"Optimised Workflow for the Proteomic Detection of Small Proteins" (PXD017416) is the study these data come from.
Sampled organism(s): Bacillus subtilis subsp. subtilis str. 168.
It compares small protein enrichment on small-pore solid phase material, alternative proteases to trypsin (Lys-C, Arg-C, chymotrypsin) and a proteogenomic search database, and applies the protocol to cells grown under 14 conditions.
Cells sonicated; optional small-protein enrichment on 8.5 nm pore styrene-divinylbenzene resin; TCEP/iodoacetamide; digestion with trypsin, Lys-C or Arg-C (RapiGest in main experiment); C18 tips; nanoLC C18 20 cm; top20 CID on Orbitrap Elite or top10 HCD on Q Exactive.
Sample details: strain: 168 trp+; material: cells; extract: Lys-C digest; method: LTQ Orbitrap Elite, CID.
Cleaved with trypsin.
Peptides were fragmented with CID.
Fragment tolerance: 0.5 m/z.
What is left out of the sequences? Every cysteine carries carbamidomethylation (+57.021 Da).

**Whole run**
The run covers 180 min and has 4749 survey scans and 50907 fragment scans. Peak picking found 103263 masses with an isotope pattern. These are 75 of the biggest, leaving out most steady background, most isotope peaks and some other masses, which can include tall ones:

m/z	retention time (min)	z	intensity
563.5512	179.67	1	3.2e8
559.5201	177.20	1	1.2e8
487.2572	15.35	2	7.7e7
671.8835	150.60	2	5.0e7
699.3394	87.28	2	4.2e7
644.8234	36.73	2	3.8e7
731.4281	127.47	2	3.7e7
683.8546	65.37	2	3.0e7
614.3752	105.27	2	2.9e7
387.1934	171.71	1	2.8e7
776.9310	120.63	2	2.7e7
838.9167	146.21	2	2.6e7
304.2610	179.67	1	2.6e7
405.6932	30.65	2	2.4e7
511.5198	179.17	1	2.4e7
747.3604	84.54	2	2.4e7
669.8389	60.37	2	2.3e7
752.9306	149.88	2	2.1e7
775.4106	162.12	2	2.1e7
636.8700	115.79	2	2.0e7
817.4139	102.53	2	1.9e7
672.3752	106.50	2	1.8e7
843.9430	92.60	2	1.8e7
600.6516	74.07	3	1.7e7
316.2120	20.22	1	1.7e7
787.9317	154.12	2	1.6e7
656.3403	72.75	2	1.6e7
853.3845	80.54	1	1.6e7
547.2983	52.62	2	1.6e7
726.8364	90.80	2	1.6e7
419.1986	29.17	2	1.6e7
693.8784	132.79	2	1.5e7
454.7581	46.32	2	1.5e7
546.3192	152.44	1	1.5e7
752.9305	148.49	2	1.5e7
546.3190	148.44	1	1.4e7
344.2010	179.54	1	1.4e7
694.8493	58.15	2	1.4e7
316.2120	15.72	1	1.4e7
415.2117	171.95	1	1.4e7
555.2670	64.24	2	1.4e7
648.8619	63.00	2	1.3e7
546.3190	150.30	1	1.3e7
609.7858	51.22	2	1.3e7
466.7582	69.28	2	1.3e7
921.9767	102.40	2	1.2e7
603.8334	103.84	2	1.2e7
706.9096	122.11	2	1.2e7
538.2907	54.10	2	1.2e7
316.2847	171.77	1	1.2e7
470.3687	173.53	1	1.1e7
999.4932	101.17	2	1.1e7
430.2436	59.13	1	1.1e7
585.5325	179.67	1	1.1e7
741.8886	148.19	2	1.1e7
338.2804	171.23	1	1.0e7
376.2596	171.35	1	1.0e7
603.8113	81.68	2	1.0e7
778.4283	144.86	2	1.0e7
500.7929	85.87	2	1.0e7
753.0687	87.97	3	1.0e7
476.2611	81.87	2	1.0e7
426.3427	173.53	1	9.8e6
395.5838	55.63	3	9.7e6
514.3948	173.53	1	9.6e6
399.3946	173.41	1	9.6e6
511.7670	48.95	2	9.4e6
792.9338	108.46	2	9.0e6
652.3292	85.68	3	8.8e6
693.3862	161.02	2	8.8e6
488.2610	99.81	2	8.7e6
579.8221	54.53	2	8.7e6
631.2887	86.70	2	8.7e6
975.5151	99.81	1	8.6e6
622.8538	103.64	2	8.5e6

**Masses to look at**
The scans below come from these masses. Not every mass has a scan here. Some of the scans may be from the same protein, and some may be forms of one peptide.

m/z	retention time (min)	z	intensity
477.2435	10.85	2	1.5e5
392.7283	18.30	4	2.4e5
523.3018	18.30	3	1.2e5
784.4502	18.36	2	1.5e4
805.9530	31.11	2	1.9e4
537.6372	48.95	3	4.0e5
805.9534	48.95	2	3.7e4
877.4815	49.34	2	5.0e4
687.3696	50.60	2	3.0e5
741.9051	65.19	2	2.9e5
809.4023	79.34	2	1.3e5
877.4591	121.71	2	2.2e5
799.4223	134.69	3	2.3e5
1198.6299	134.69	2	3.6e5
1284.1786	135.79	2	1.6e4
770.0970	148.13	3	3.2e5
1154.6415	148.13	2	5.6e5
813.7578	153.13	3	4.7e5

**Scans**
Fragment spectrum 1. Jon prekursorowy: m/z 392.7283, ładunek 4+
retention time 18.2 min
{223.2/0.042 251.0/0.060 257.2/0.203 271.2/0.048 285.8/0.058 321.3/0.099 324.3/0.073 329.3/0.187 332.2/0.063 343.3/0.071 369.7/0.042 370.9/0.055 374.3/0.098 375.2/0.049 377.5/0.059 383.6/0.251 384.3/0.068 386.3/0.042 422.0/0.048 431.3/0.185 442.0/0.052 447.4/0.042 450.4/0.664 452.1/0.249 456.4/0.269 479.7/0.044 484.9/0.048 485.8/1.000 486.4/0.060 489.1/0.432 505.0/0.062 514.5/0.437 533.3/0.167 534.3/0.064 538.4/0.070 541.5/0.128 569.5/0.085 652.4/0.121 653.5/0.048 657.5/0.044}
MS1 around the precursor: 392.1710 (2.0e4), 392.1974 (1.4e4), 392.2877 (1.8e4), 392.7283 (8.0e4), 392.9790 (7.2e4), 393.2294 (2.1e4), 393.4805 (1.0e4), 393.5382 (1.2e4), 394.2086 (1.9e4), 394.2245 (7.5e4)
Top candidate: LTRGLGAGANPEVGKK
Certainty: 99%
From: Cell division protein FtsZ (ftsZ, P17865)
Marked peaks:
| m/z | ion |
|---|---|
| 257.2 | y2-18 |
| 329.3 | y6^2+ |
| 332.2 | y3 |
| 422.0 | y8^2+ |
| 431.3 | y4 |
| 450.4 | y9^2+ |
| 452.1 | y14^3+ |
| 456.4 | b10^2+ |
| 485.8 | y10^2+ or y15^3+ |
| 514.5 | y11^2+ |
| 541.5 | b5 |
| 569.5 | b12^2+ |
| 652.4 | b7-17 |
| 653.5 | b7-17 iso1 |
| 657.5 | y6 |

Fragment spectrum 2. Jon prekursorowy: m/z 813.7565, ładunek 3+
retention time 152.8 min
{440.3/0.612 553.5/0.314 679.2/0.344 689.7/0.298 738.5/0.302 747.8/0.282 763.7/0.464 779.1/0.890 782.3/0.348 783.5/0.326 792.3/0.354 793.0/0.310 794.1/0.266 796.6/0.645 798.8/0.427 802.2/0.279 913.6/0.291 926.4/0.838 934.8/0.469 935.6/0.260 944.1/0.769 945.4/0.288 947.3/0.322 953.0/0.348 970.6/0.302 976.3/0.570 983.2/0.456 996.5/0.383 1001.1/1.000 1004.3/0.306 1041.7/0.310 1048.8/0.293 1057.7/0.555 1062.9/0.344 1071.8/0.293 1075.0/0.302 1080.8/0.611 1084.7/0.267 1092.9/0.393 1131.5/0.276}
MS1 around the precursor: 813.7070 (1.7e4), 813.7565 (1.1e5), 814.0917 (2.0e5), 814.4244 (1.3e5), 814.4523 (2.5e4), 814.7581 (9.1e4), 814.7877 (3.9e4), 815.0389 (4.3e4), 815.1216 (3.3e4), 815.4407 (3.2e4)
Top candidate: (carb)-VLAIIPSNGERYLSTPLYQFD
Certainty: 40%
From: Cysteine synthase (cysK, P37887), if the peptide is right
Marked peaks:
| m/z | ion |
|---|---|
| 440.3 | b4 |
| 553.5 | b5 |
| 679.2 | b12^2+ |
| 779.1 | b14^2+ |
| 782.3 | y6 |
| 934.8 | b17^2+ |
| 944.1 | y16^2+ |
| 970.6 | y8 |
| 1092.9 | y19^2+ |

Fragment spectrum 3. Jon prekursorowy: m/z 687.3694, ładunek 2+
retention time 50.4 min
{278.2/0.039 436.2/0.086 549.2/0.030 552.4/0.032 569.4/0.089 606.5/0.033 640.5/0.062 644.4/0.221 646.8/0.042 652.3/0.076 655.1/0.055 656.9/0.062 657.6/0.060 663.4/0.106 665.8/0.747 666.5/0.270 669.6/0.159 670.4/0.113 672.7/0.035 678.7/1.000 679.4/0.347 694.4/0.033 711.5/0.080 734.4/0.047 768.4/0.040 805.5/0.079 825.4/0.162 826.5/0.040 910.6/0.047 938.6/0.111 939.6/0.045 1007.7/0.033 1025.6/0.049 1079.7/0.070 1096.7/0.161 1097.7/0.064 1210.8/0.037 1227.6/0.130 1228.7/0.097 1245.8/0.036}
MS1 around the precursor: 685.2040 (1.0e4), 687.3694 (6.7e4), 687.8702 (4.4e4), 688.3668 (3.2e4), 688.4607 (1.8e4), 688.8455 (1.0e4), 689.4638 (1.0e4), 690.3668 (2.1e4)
Top candidate: (carb)-RQLQAAGGISAMK
Certainty: 80%
From: Cell division protein FtsZ (ftsZ, P17865), if the peptide is right
Marked peaks:
| m/z | ion |
|---|---|
| 278.2 | y2 |
| 436.2 | y4 |
| 552.4 | b4-17 |
| 569.4 | b4 |
| 606.5 | y6 |
| 640.5 | b5 |
| 663.4 | y7 |
| 678.7 | parent-18^2+ |
| 694.4 | b6-17 |
| 711.5 | b6 |
| 734.4 | y8 |
| 768.4 | b7 |
| 805.5 | y9 |
| 825.4 | b8 |
| 826.5 | b8 iso1 |
| 910.6 | a9 |
| 938.6 | b9 |
| 939.6 | b9 iso1 |
| 1007.7 | b10-18 |
| 1025.6 | b10 |
| 1079.7 | b11-17 |
| 1096.7 | b11 |
| 1097.7 | b11 iso1 |
| 1210.8 | b12-17 |
| 1227.6 | b12 |
| 1228.7 | b12 iso1 |

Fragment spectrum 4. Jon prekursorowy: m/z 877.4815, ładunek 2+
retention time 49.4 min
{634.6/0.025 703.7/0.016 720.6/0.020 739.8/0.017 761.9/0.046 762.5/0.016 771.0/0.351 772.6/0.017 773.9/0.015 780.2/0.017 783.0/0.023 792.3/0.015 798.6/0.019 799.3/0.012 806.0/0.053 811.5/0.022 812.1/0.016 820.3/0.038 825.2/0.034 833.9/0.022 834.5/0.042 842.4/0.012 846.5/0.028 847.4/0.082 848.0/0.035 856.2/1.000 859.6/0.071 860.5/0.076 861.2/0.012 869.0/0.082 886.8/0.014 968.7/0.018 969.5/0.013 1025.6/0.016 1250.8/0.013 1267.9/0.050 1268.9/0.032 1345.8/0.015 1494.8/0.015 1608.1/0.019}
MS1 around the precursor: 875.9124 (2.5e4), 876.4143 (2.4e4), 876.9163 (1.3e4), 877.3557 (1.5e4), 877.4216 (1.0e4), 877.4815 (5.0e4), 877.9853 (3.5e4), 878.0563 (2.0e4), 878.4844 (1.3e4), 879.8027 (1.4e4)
Top candidate: (carb)-DVTKPQRPSLNQSIK
Certainty: 35%
From: Cell division protein FtsZ (ftsZ, P17865), if the peptide is right
Marked peaks:
| m/z | ion |
|---|---|
| 634.6 | y11^2+ |
| 869.0 | parent-18^2+ |
| 1267.9 | y11 |
| 1268.9 | y11 iso1 |

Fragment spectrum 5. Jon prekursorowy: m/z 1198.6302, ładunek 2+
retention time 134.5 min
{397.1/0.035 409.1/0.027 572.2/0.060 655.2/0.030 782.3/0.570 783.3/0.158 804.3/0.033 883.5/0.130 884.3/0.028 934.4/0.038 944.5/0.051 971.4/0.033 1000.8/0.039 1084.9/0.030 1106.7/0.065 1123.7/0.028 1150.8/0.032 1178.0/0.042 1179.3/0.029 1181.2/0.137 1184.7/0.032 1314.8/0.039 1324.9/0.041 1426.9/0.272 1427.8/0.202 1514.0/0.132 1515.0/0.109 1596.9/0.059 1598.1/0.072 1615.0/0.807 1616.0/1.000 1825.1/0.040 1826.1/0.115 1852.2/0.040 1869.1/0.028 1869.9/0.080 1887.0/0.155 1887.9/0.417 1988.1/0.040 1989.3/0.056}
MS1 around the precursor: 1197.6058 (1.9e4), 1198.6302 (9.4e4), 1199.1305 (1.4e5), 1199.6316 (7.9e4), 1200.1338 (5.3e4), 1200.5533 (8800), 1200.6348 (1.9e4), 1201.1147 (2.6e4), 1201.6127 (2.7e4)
Top candidate: VLAIIPSNGERYLSTPLYQFD
Certainty: 90%
From: Cysteine synthase (cysK, P37887)
Marked peaks:
| m/z | ion |
|---|---|
| 397.1 | b4 |
| 409.1 | y3 |
| 572.2 | y4 |
| 782.3 | y6 |
| 783.3 | y6 iso1 |
| 883.5 | y7 |
| 884.3 | y7 iso1 |
| 1000.8 | y17^2+ |
| 1150.8 | b11 |
| 1426.9 | b13 |
| 1427.8 | b13 iso1 |
| 1514.0 | b14 |
| 1515.0 | b14 iso1 |
| 1596.9 | b15-18 |
| 1598.1 | b15-17 |
| 1615.0 | b15 |
| 1616.0 | b15 iso1 |
| 1825.1 | b17 |
| 1869.1 | y16-18 |
| 1869.9 | y16-17 |
| 1887.0 | y16 |
| 1988.1 | b18 |

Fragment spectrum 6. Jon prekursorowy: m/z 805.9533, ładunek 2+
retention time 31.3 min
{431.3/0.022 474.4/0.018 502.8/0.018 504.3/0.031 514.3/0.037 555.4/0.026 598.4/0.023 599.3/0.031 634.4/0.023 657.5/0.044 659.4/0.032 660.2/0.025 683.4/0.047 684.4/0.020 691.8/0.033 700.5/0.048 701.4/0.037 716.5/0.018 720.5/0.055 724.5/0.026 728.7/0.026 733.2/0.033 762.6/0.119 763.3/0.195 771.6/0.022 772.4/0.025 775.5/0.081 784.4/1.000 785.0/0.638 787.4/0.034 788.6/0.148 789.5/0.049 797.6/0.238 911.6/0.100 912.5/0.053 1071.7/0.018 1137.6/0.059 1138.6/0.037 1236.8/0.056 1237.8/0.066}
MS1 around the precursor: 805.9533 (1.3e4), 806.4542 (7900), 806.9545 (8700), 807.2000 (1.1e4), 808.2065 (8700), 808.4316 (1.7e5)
Top candidate: LTRGLGAGANPEVGK(carb)K
Certainty: 20%
Other possibilities: LTRGLGAGANPEVGKK(carb), 15%
These differ only in where the modification sits.
From: Cell division protein FtsZ (ftsZ, P17865), if the peptide is right
Marked peaks (best match):
| m/z | ion |
|---|---|
| 474.4 | y4 |
| 598.4 | b6 |
| 683.4 | y6-17 |
| 684.4 | y6-17 iso1 |
| 700.5 | y6 |
| 911.6 | b10 |
| 912.5 | b10 iso1 |
| 1137.6 | b12 |
| 1138.6 | b12 iso1 |
| 1236.8 | b13 |

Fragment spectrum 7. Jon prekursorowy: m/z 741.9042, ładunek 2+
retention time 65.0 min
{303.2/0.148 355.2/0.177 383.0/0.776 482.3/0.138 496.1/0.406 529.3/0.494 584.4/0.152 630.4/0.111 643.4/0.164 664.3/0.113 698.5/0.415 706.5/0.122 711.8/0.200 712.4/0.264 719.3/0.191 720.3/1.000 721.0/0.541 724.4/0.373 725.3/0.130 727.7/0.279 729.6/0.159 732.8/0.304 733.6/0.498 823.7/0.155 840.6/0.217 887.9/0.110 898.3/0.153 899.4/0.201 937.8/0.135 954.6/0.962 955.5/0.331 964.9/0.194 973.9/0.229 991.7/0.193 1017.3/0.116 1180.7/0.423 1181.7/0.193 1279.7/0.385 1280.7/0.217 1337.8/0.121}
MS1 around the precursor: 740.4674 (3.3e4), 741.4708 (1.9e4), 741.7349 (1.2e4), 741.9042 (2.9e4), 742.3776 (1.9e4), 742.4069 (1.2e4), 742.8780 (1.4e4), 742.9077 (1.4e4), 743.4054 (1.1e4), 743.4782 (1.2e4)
Top candidate: (carb)-LTRGLGAGANPEVGK
Certainty: 75%
From: Cell division protein FtsZ (ftsZ, P17865), if the peptide is right
Marked peaks:
| m/z | ion |
|---|---|
| 303.2 | y3 |
| 529.3 | y5 |
| 584.4 | b5 |
| 643.4 | y6 |
| 712.4 | b7 |
| 732.8 | parent-18^2+ |
| 840.6 | b9 |
| 899.4 | y10 |
| 954.6 | b10 |
| 955.5 | b10 iso1 |
| 1180.7 | b12 |
| 1181.7 | b12 iso1 |
| 1279.7 | b13 |
| 1280.7 | b13 iso1 |

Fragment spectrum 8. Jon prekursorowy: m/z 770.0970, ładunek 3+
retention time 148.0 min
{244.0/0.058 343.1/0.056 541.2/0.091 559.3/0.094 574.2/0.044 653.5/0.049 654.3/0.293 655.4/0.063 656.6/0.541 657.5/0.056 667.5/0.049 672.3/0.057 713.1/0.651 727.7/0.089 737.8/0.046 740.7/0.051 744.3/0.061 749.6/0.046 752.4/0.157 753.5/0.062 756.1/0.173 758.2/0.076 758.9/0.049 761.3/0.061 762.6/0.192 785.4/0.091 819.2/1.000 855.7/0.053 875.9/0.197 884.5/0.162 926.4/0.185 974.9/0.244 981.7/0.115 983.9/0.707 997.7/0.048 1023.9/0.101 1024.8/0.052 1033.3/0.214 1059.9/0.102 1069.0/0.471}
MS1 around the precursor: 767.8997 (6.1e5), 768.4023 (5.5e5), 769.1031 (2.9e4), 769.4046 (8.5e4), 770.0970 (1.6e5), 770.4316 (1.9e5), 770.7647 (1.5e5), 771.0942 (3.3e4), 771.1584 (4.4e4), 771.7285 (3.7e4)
Top candidate: (carb)-EAVDTLIVIPNDRILEIVDK
Certainty: 90%
From: Cell division protein FtsZ (ftsZ, P17865)
Marked peaks:
| m/z | ion |
|---|---|
| 244.0 | b2 |
| 541.2 | b5-18 |
| 559.3 | b5 |
| 653.5 | b12-18^2+ |
| 654.3 | b6-18 |
| 655.4 | b6-18 iso1 |
| 656.6 | y11^2+ |
| 672.3 | b6 |
| 713.1 | y12^2+ or y19^3+ |
| 740.7 | b13^2+ |
| 762.6 | y13^2+ |
| 785.4 | b7 |
| 819.2 | y14^2+ |
| 875.9 | y15^2+ |
| 884.5 | b8 |
| 926.4 | y16^2+ |
| 974.9 | b17^2+ or y17-18^2+ |
| 983.9 | y17^2+ |
| 997.7 | b9 |
| 1023.9 | b18^2+ or y18-18^2+ |
| 1033.3 | y18^2+ |
| 1059.9 | y19-18^2+ or y19-17^2+ |
| 1069.0 | y19^2+ |

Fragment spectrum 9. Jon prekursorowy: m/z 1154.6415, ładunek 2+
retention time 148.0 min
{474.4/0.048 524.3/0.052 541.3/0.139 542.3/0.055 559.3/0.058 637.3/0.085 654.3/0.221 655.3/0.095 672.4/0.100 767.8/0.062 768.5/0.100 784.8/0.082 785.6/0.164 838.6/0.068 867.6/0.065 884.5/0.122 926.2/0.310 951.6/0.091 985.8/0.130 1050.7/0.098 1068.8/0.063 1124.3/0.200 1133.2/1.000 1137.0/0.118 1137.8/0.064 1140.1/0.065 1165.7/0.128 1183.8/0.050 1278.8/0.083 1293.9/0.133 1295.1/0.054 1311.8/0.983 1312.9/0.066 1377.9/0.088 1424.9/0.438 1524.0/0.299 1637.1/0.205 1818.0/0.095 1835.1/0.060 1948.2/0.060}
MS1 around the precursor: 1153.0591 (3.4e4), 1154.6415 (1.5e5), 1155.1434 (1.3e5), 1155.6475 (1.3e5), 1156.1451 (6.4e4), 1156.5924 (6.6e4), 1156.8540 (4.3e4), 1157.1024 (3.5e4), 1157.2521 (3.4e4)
The same neutral mass as scan 8, at another charge and at about the same time. Shared peaks include scan 8's b5, b6, b7, b8, y16^2+ and y19^2+.
Top candidate: (carb)-EAVDTLIVIPNDRILEIVDK
Certainty: 85%
From: Cell division protein FtsZ (ftsZ, P17865)
Marked peaks:
| m/z | ion |
|---|---|
| 474.4 | y4 |
| 541.3 | b5-18 |
| 559.3 | b5 |
| 654.3 | b6-18 |
| 655.3 | b6-18 iso1 |
| 672.4 | b6 |
| 768.5 | b7-17 |
| 785.6 | b7 |
| 867.6 | b8-17 |
| 884.5 | b8 |
| 926.2 | y16^2+ |
| 985.8 | y8 |
| 1068.8 | y19^2+ |
| 1293.9 | y11-18 |
| 1295.1 | y11-18 iso1 |
| 1311.8 | y11 |
| 1312.9 | y11 iso1 |
| 1424.9 | y12 |
| 1524.0 | y13 |
| 1637.1 | y14 |
| 1818.0 | b16-17 |
| 1835.1 | b16 |

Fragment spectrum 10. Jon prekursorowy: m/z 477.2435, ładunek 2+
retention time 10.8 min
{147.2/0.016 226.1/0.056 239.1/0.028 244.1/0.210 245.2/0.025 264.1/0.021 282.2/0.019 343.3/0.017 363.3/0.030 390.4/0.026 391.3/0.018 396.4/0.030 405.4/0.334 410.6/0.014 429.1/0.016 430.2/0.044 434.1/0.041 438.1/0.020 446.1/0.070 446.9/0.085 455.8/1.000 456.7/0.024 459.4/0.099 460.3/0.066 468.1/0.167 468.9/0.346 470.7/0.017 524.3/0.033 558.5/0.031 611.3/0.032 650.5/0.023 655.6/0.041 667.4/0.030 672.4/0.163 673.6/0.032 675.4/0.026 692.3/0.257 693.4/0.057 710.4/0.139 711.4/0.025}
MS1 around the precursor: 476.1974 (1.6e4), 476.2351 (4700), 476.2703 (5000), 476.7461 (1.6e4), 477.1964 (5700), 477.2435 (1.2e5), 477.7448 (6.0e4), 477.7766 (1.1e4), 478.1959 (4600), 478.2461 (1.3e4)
Top candidate: (carb)-THNQSVPK
Certainty: 90%
From: Cell division protein FtsZ (ftsZ, P17865)
Marked peaks:
| m/z | ion |
|---|---|
| 147.2 | y1 |
| 226.1 | y2-18 |
| 244.1 | y2 |
| 264.1 | b2-18 |
| 282.2 | b2 |
| 343.3 | y3 |
| 405.4 | y7^2+ |
| 468.1 | parent-18^2+ |
| 524.3 | b4 |
| 558.5 | y5 |
| 611.3 | b5 |
| 672.4 | y6 |
| 692.3 | b6-18 |
| 710.4 | b6 |
| 711.4 | b6 iso1 |

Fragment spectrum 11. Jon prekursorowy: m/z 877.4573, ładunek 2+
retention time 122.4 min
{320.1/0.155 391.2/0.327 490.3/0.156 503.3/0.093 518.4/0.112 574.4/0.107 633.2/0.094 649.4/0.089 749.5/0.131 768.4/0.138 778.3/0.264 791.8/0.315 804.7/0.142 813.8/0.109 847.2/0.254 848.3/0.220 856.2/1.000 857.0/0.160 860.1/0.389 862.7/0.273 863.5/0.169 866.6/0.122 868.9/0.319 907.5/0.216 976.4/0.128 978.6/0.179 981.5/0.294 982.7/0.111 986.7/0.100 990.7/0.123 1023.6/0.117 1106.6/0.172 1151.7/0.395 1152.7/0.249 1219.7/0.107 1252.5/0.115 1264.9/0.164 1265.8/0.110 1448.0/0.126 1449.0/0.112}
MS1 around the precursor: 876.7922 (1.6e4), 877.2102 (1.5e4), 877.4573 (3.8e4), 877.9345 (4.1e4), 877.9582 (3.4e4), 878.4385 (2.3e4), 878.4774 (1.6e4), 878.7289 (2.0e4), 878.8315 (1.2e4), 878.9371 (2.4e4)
Top candidate: (carb)-EFAVIGLGRFGGSICK
Certainty: 90%
From: Ktr system potassium uptake protein C (ktrC, P39760)
Marked peaks:
| m/z | ion |
|---|---|
| 320.1 | b2 |
| 391.2 | b3 |
| 490.3 | b4 |
| 633.2 | y12^2+ |
| 768.4 | y7 |
| 791.8 | y15^2+ |
| 804.7 | b15^2+ |
| 868.9 | parent-18^2+ |
| 907.5 | y8-17 |
| 981.5 | y9 |
| 982.7 | y9 iso1 |
| 986.7 | b9 |
| 1151.7 | y11 |
| 1152.7 | y11 iso1 |
| 1219.7 | a12 |
| 1264.9 | y12 |
| 1265.8 | y12 iso1 |
| 1448.0 | b14 |
| 1449.0 | b14 iso1 |

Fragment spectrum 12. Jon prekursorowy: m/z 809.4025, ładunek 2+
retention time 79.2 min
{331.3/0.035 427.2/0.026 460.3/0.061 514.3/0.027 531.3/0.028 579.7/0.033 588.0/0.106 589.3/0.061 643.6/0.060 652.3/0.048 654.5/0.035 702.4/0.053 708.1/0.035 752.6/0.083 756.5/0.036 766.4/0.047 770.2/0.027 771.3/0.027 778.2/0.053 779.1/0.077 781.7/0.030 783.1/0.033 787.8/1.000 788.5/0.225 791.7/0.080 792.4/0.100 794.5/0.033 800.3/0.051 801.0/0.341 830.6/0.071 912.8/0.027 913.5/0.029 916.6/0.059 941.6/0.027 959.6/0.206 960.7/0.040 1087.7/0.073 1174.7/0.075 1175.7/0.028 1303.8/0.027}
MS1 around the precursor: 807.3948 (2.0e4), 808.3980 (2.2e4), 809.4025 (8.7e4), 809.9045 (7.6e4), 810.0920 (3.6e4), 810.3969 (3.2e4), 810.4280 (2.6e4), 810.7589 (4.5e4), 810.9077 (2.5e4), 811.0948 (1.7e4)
Top candidate: (carb)-AAEESKEQIEEALK
Certainty: 85%
From: Cell division protein FtsZ (ftsZ, P17865)
Marked peaks:
| m/z | ion |
|---|---|
| 331.3 | y3 |
| 427.2 | b4-17 |
| 460.3 | y4 |
| 531.3 | b5 |
| 588.0 | y10^2+ |
| 589.3 | y5 |
| 652.3 | y11^2+ |
| 702.4 | y6 |
| 752.6 | y13^2+ |
| 771.3 | b7-17 |
| 788.5 | b7 |
| 830.6 | y7 |
| 916.6 | b8 |
| 941.6 | y8-18 |
| 959.6 | y8 |
| 960.7 | y8 iso1 |
| 1087.7 | y9 |
| 1174.7 | y10 |
| 1175.7 | y10 iso1 |
| 1303.8 | y11 |

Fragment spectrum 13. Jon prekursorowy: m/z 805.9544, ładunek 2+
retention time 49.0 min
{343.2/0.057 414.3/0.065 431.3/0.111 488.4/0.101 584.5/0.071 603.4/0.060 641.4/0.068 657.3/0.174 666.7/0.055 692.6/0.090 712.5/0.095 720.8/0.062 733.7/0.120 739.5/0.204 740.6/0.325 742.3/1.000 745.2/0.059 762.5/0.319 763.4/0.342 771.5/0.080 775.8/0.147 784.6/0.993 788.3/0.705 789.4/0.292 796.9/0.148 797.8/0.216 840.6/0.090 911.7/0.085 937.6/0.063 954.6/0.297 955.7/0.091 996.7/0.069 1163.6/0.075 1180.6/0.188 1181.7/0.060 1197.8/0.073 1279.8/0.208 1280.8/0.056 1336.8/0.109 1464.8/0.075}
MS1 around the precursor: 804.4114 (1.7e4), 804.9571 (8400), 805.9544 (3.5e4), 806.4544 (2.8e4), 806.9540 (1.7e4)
Against scan 1, the neutral mass is about 43.01 Da heavier. The peaks in common include that scan's y4 and y6. Moved by the same mass: scan 1's b5 to 584.5.
Top candidate: (carb)-LTRGLGAGANPEVGKK
Certainty: 80%
From: Cell division protein FtsZ (ftsZ, P17865), if the peptide is right
Marked peaks:
| m/z | ion |
|---|---|
| 431.3 | y4 |
| 584.5 | b5 |
| 641.4 | b6 |
| 657.3 | y6 |
| 712.5 | b7 |
| 771.5 | y7 |
| 796.9 | parent-18^2+ |
| 840.6 | b9 |
| 937.6 | b10-17 |
| 954.6 | b10 |
| 955.7 | b10 iso1 |
| 1163.6 | b12-17 |
| 1180.6 | b12 |
| 1181.7 | b12 iso1 |
| 1197.8 | y13 |
| 1279.8 | b13 |
| 1280.8 | b13 iso1 |
| 1336.8 | b14 |
| 1464.8 | b15 |

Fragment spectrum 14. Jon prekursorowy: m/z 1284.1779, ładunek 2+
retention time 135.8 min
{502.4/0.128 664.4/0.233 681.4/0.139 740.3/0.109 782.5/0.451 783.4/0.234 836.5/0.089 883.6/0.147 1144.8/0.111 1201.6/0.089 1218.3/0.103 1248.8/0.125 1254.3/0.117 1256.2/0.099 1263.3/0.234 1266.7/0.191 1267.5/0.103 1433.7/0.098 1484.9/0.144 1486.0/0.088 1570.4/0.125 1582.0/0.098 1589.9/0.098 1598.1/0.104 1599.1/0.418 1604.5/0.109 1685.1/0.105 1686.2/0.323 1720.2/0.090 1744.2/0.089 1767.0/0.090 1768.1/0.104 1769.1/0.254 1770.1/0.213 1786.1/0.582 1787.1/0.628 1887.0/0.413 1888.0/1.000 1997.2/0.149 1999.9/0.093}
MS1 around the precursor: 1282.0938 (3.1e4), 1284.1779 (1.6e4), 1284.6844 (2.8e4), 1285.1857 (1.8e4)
Top candidate: (carb)-KVLAIIPSNGERYLSTPLYQFD
Certainty: 20%
Other possibilities: K(carb)VLAIIPSNGERYLSTPLYQFD, 20%
These differ only in where the modification sits.
From: Cysteine synthase (cysK, P37887), if the peptide is right
Marked peaks (best match):
| m/z | ion |
|---|---|
| 664.4 | b6-17 |
| 782.5 | y6 |
| 783.4 | y6 iso1 |
| 883.6 | y7 |
| 1484.9 | b13 |
| 1486.0 | b13 iso1 |
| 1598.1 | b14 |
| 1685.1 | b15 |
| 1769.1 | b16-17 |
| 1770.1 | b16-17 iso1 |
| 1786.1 | b16 |
| 1787.1 | b16 iso1 |
| 1887.0 | y16 |

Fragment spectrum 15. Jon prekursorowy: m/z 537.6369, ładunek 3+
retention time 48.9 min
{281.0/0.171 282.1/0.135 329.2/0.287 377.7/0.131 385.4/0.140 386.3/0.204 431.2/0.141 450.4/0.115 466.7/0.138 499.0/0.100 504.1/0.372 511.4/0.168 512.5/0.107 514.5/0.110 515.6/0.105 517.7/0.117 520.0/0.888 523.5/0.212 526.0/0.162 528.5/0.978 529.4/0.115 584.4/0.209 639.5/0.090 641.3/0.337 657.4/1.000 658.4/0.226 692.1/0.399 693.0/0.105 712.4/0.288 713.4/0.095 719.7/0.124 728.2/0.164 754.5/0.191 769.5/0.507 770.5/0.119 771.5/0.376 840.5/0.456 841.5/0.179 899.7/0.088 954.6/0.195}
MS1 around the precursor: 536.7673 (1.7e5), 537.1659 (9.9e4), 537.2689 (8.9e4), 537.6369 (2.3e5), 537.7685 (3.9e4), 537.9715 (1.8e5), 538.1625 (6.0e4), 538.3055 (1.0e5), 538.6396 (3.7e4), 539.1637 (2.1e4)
Relative to scan 1, this peptide measures about 43.00 Da heavier. The peaks in common include that scan's y4, y6, y9^2+ and y11^2+. Shifted by that mass: scan 1's b5 to 584.4.
Top candidate: (carb)-LTRGLGAGANPEVGKK
Certainty: 85%
From: Cell division protein FtsZ (ftsZ, P17865)
Marked peaks:
| m/z | ion |
|---|---|
| 385.4 | b8^2+ |
| 386.3 | a3 or y7^2+ |
| 431.2 | y4 |
| 450.4 | y9^2+ |
| 514.5 | y11^2+ |
| 584.4 | b5 |
| 641.3 | b6 |
| 657.4 | y6 |
| 658.4 | y6 iso1 |
| 712.4 | b7 |
| 713.4 | b7 iso1 |
| 728.2 | y15^2+ |
| 769.5 | b8 |
| 770.5 | b8 iso1 |
| 771.5 | y7 |
| 840.5 | b9 |
| 841.5 | b9 iso1 |
| 954.6 | b10 |

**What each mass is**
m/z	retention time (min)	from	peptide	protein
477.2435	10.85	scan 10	(carb)-THNQSVPK	ftsZ
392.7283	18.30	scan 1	LTRGLGAGANPEVGKK	ftsZ
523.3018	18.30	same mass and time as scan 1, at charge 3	LTRGLGAGANPEVGKK	ftsZ
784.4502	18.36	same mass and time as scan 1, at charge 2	LTRGLGAGANPEVGKK	ftsZ
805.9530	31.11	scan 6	LTRGLGAGANPEVGK(carb)K (only a guess)	ftsZ, if the peptide is right
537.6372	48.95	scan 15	(carb)-LTRGLGAGANPEVGKK	ftsZ
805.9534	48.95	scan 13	(carb)-LTRGLGAGANPEVGKK (uncertain)	ftsZ, if the peptide is right
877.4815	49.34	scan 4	(carb)-DVTKPQRPSLNQSIK (only a guess)	ftsZ, if the peptide is right
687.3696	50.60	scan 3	(carb)-RQLQAAGGISAMK (uncertain)	ftsZ, if the peptide is right
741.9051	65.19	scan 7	(carb)-LTRGLGAGANPEVGK (uncertain)	ftsZ, if the peptide is right
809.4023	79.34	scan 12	(carb)-AAEESKEQIEEALK	ftsZ
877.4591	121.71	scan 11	(carb)-EFAVIGLGRFGGSICK	ktrC
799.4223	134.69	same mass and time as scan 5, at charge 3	VLAIIPSNGERYLSTPLYQFD	cysK
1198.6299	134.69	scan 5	VLAIIPSNGERYLSTPLYQFD	cysK
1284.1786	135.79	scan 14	(carb)-KVLAIIPSNGERYLSTPLYQFD (only a guess)	cysK, if the peptide is right
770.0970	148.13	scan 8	(carb)-EAVDTLIVIPNDRILEIVDK	ftsZ
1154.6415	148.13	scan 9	(carb)-EAVDTLIVIPNDRILEIVDK	ftsZ
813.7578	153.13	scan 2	(carb)-VLAIIPSNGERYLSTPLYQFD (only a guess)	cysK, if the peptide is right

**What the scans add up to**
- Scans 1, 8, 9, 10, 12 and 15: 4 peptides of Cell division protein FtsZ (ftsZ, P17865). These scans cover residues 65-94, 156-175 and 336-343 of its 382 residues. Scans 3, 4, 6, 7 and 13 may belong here too.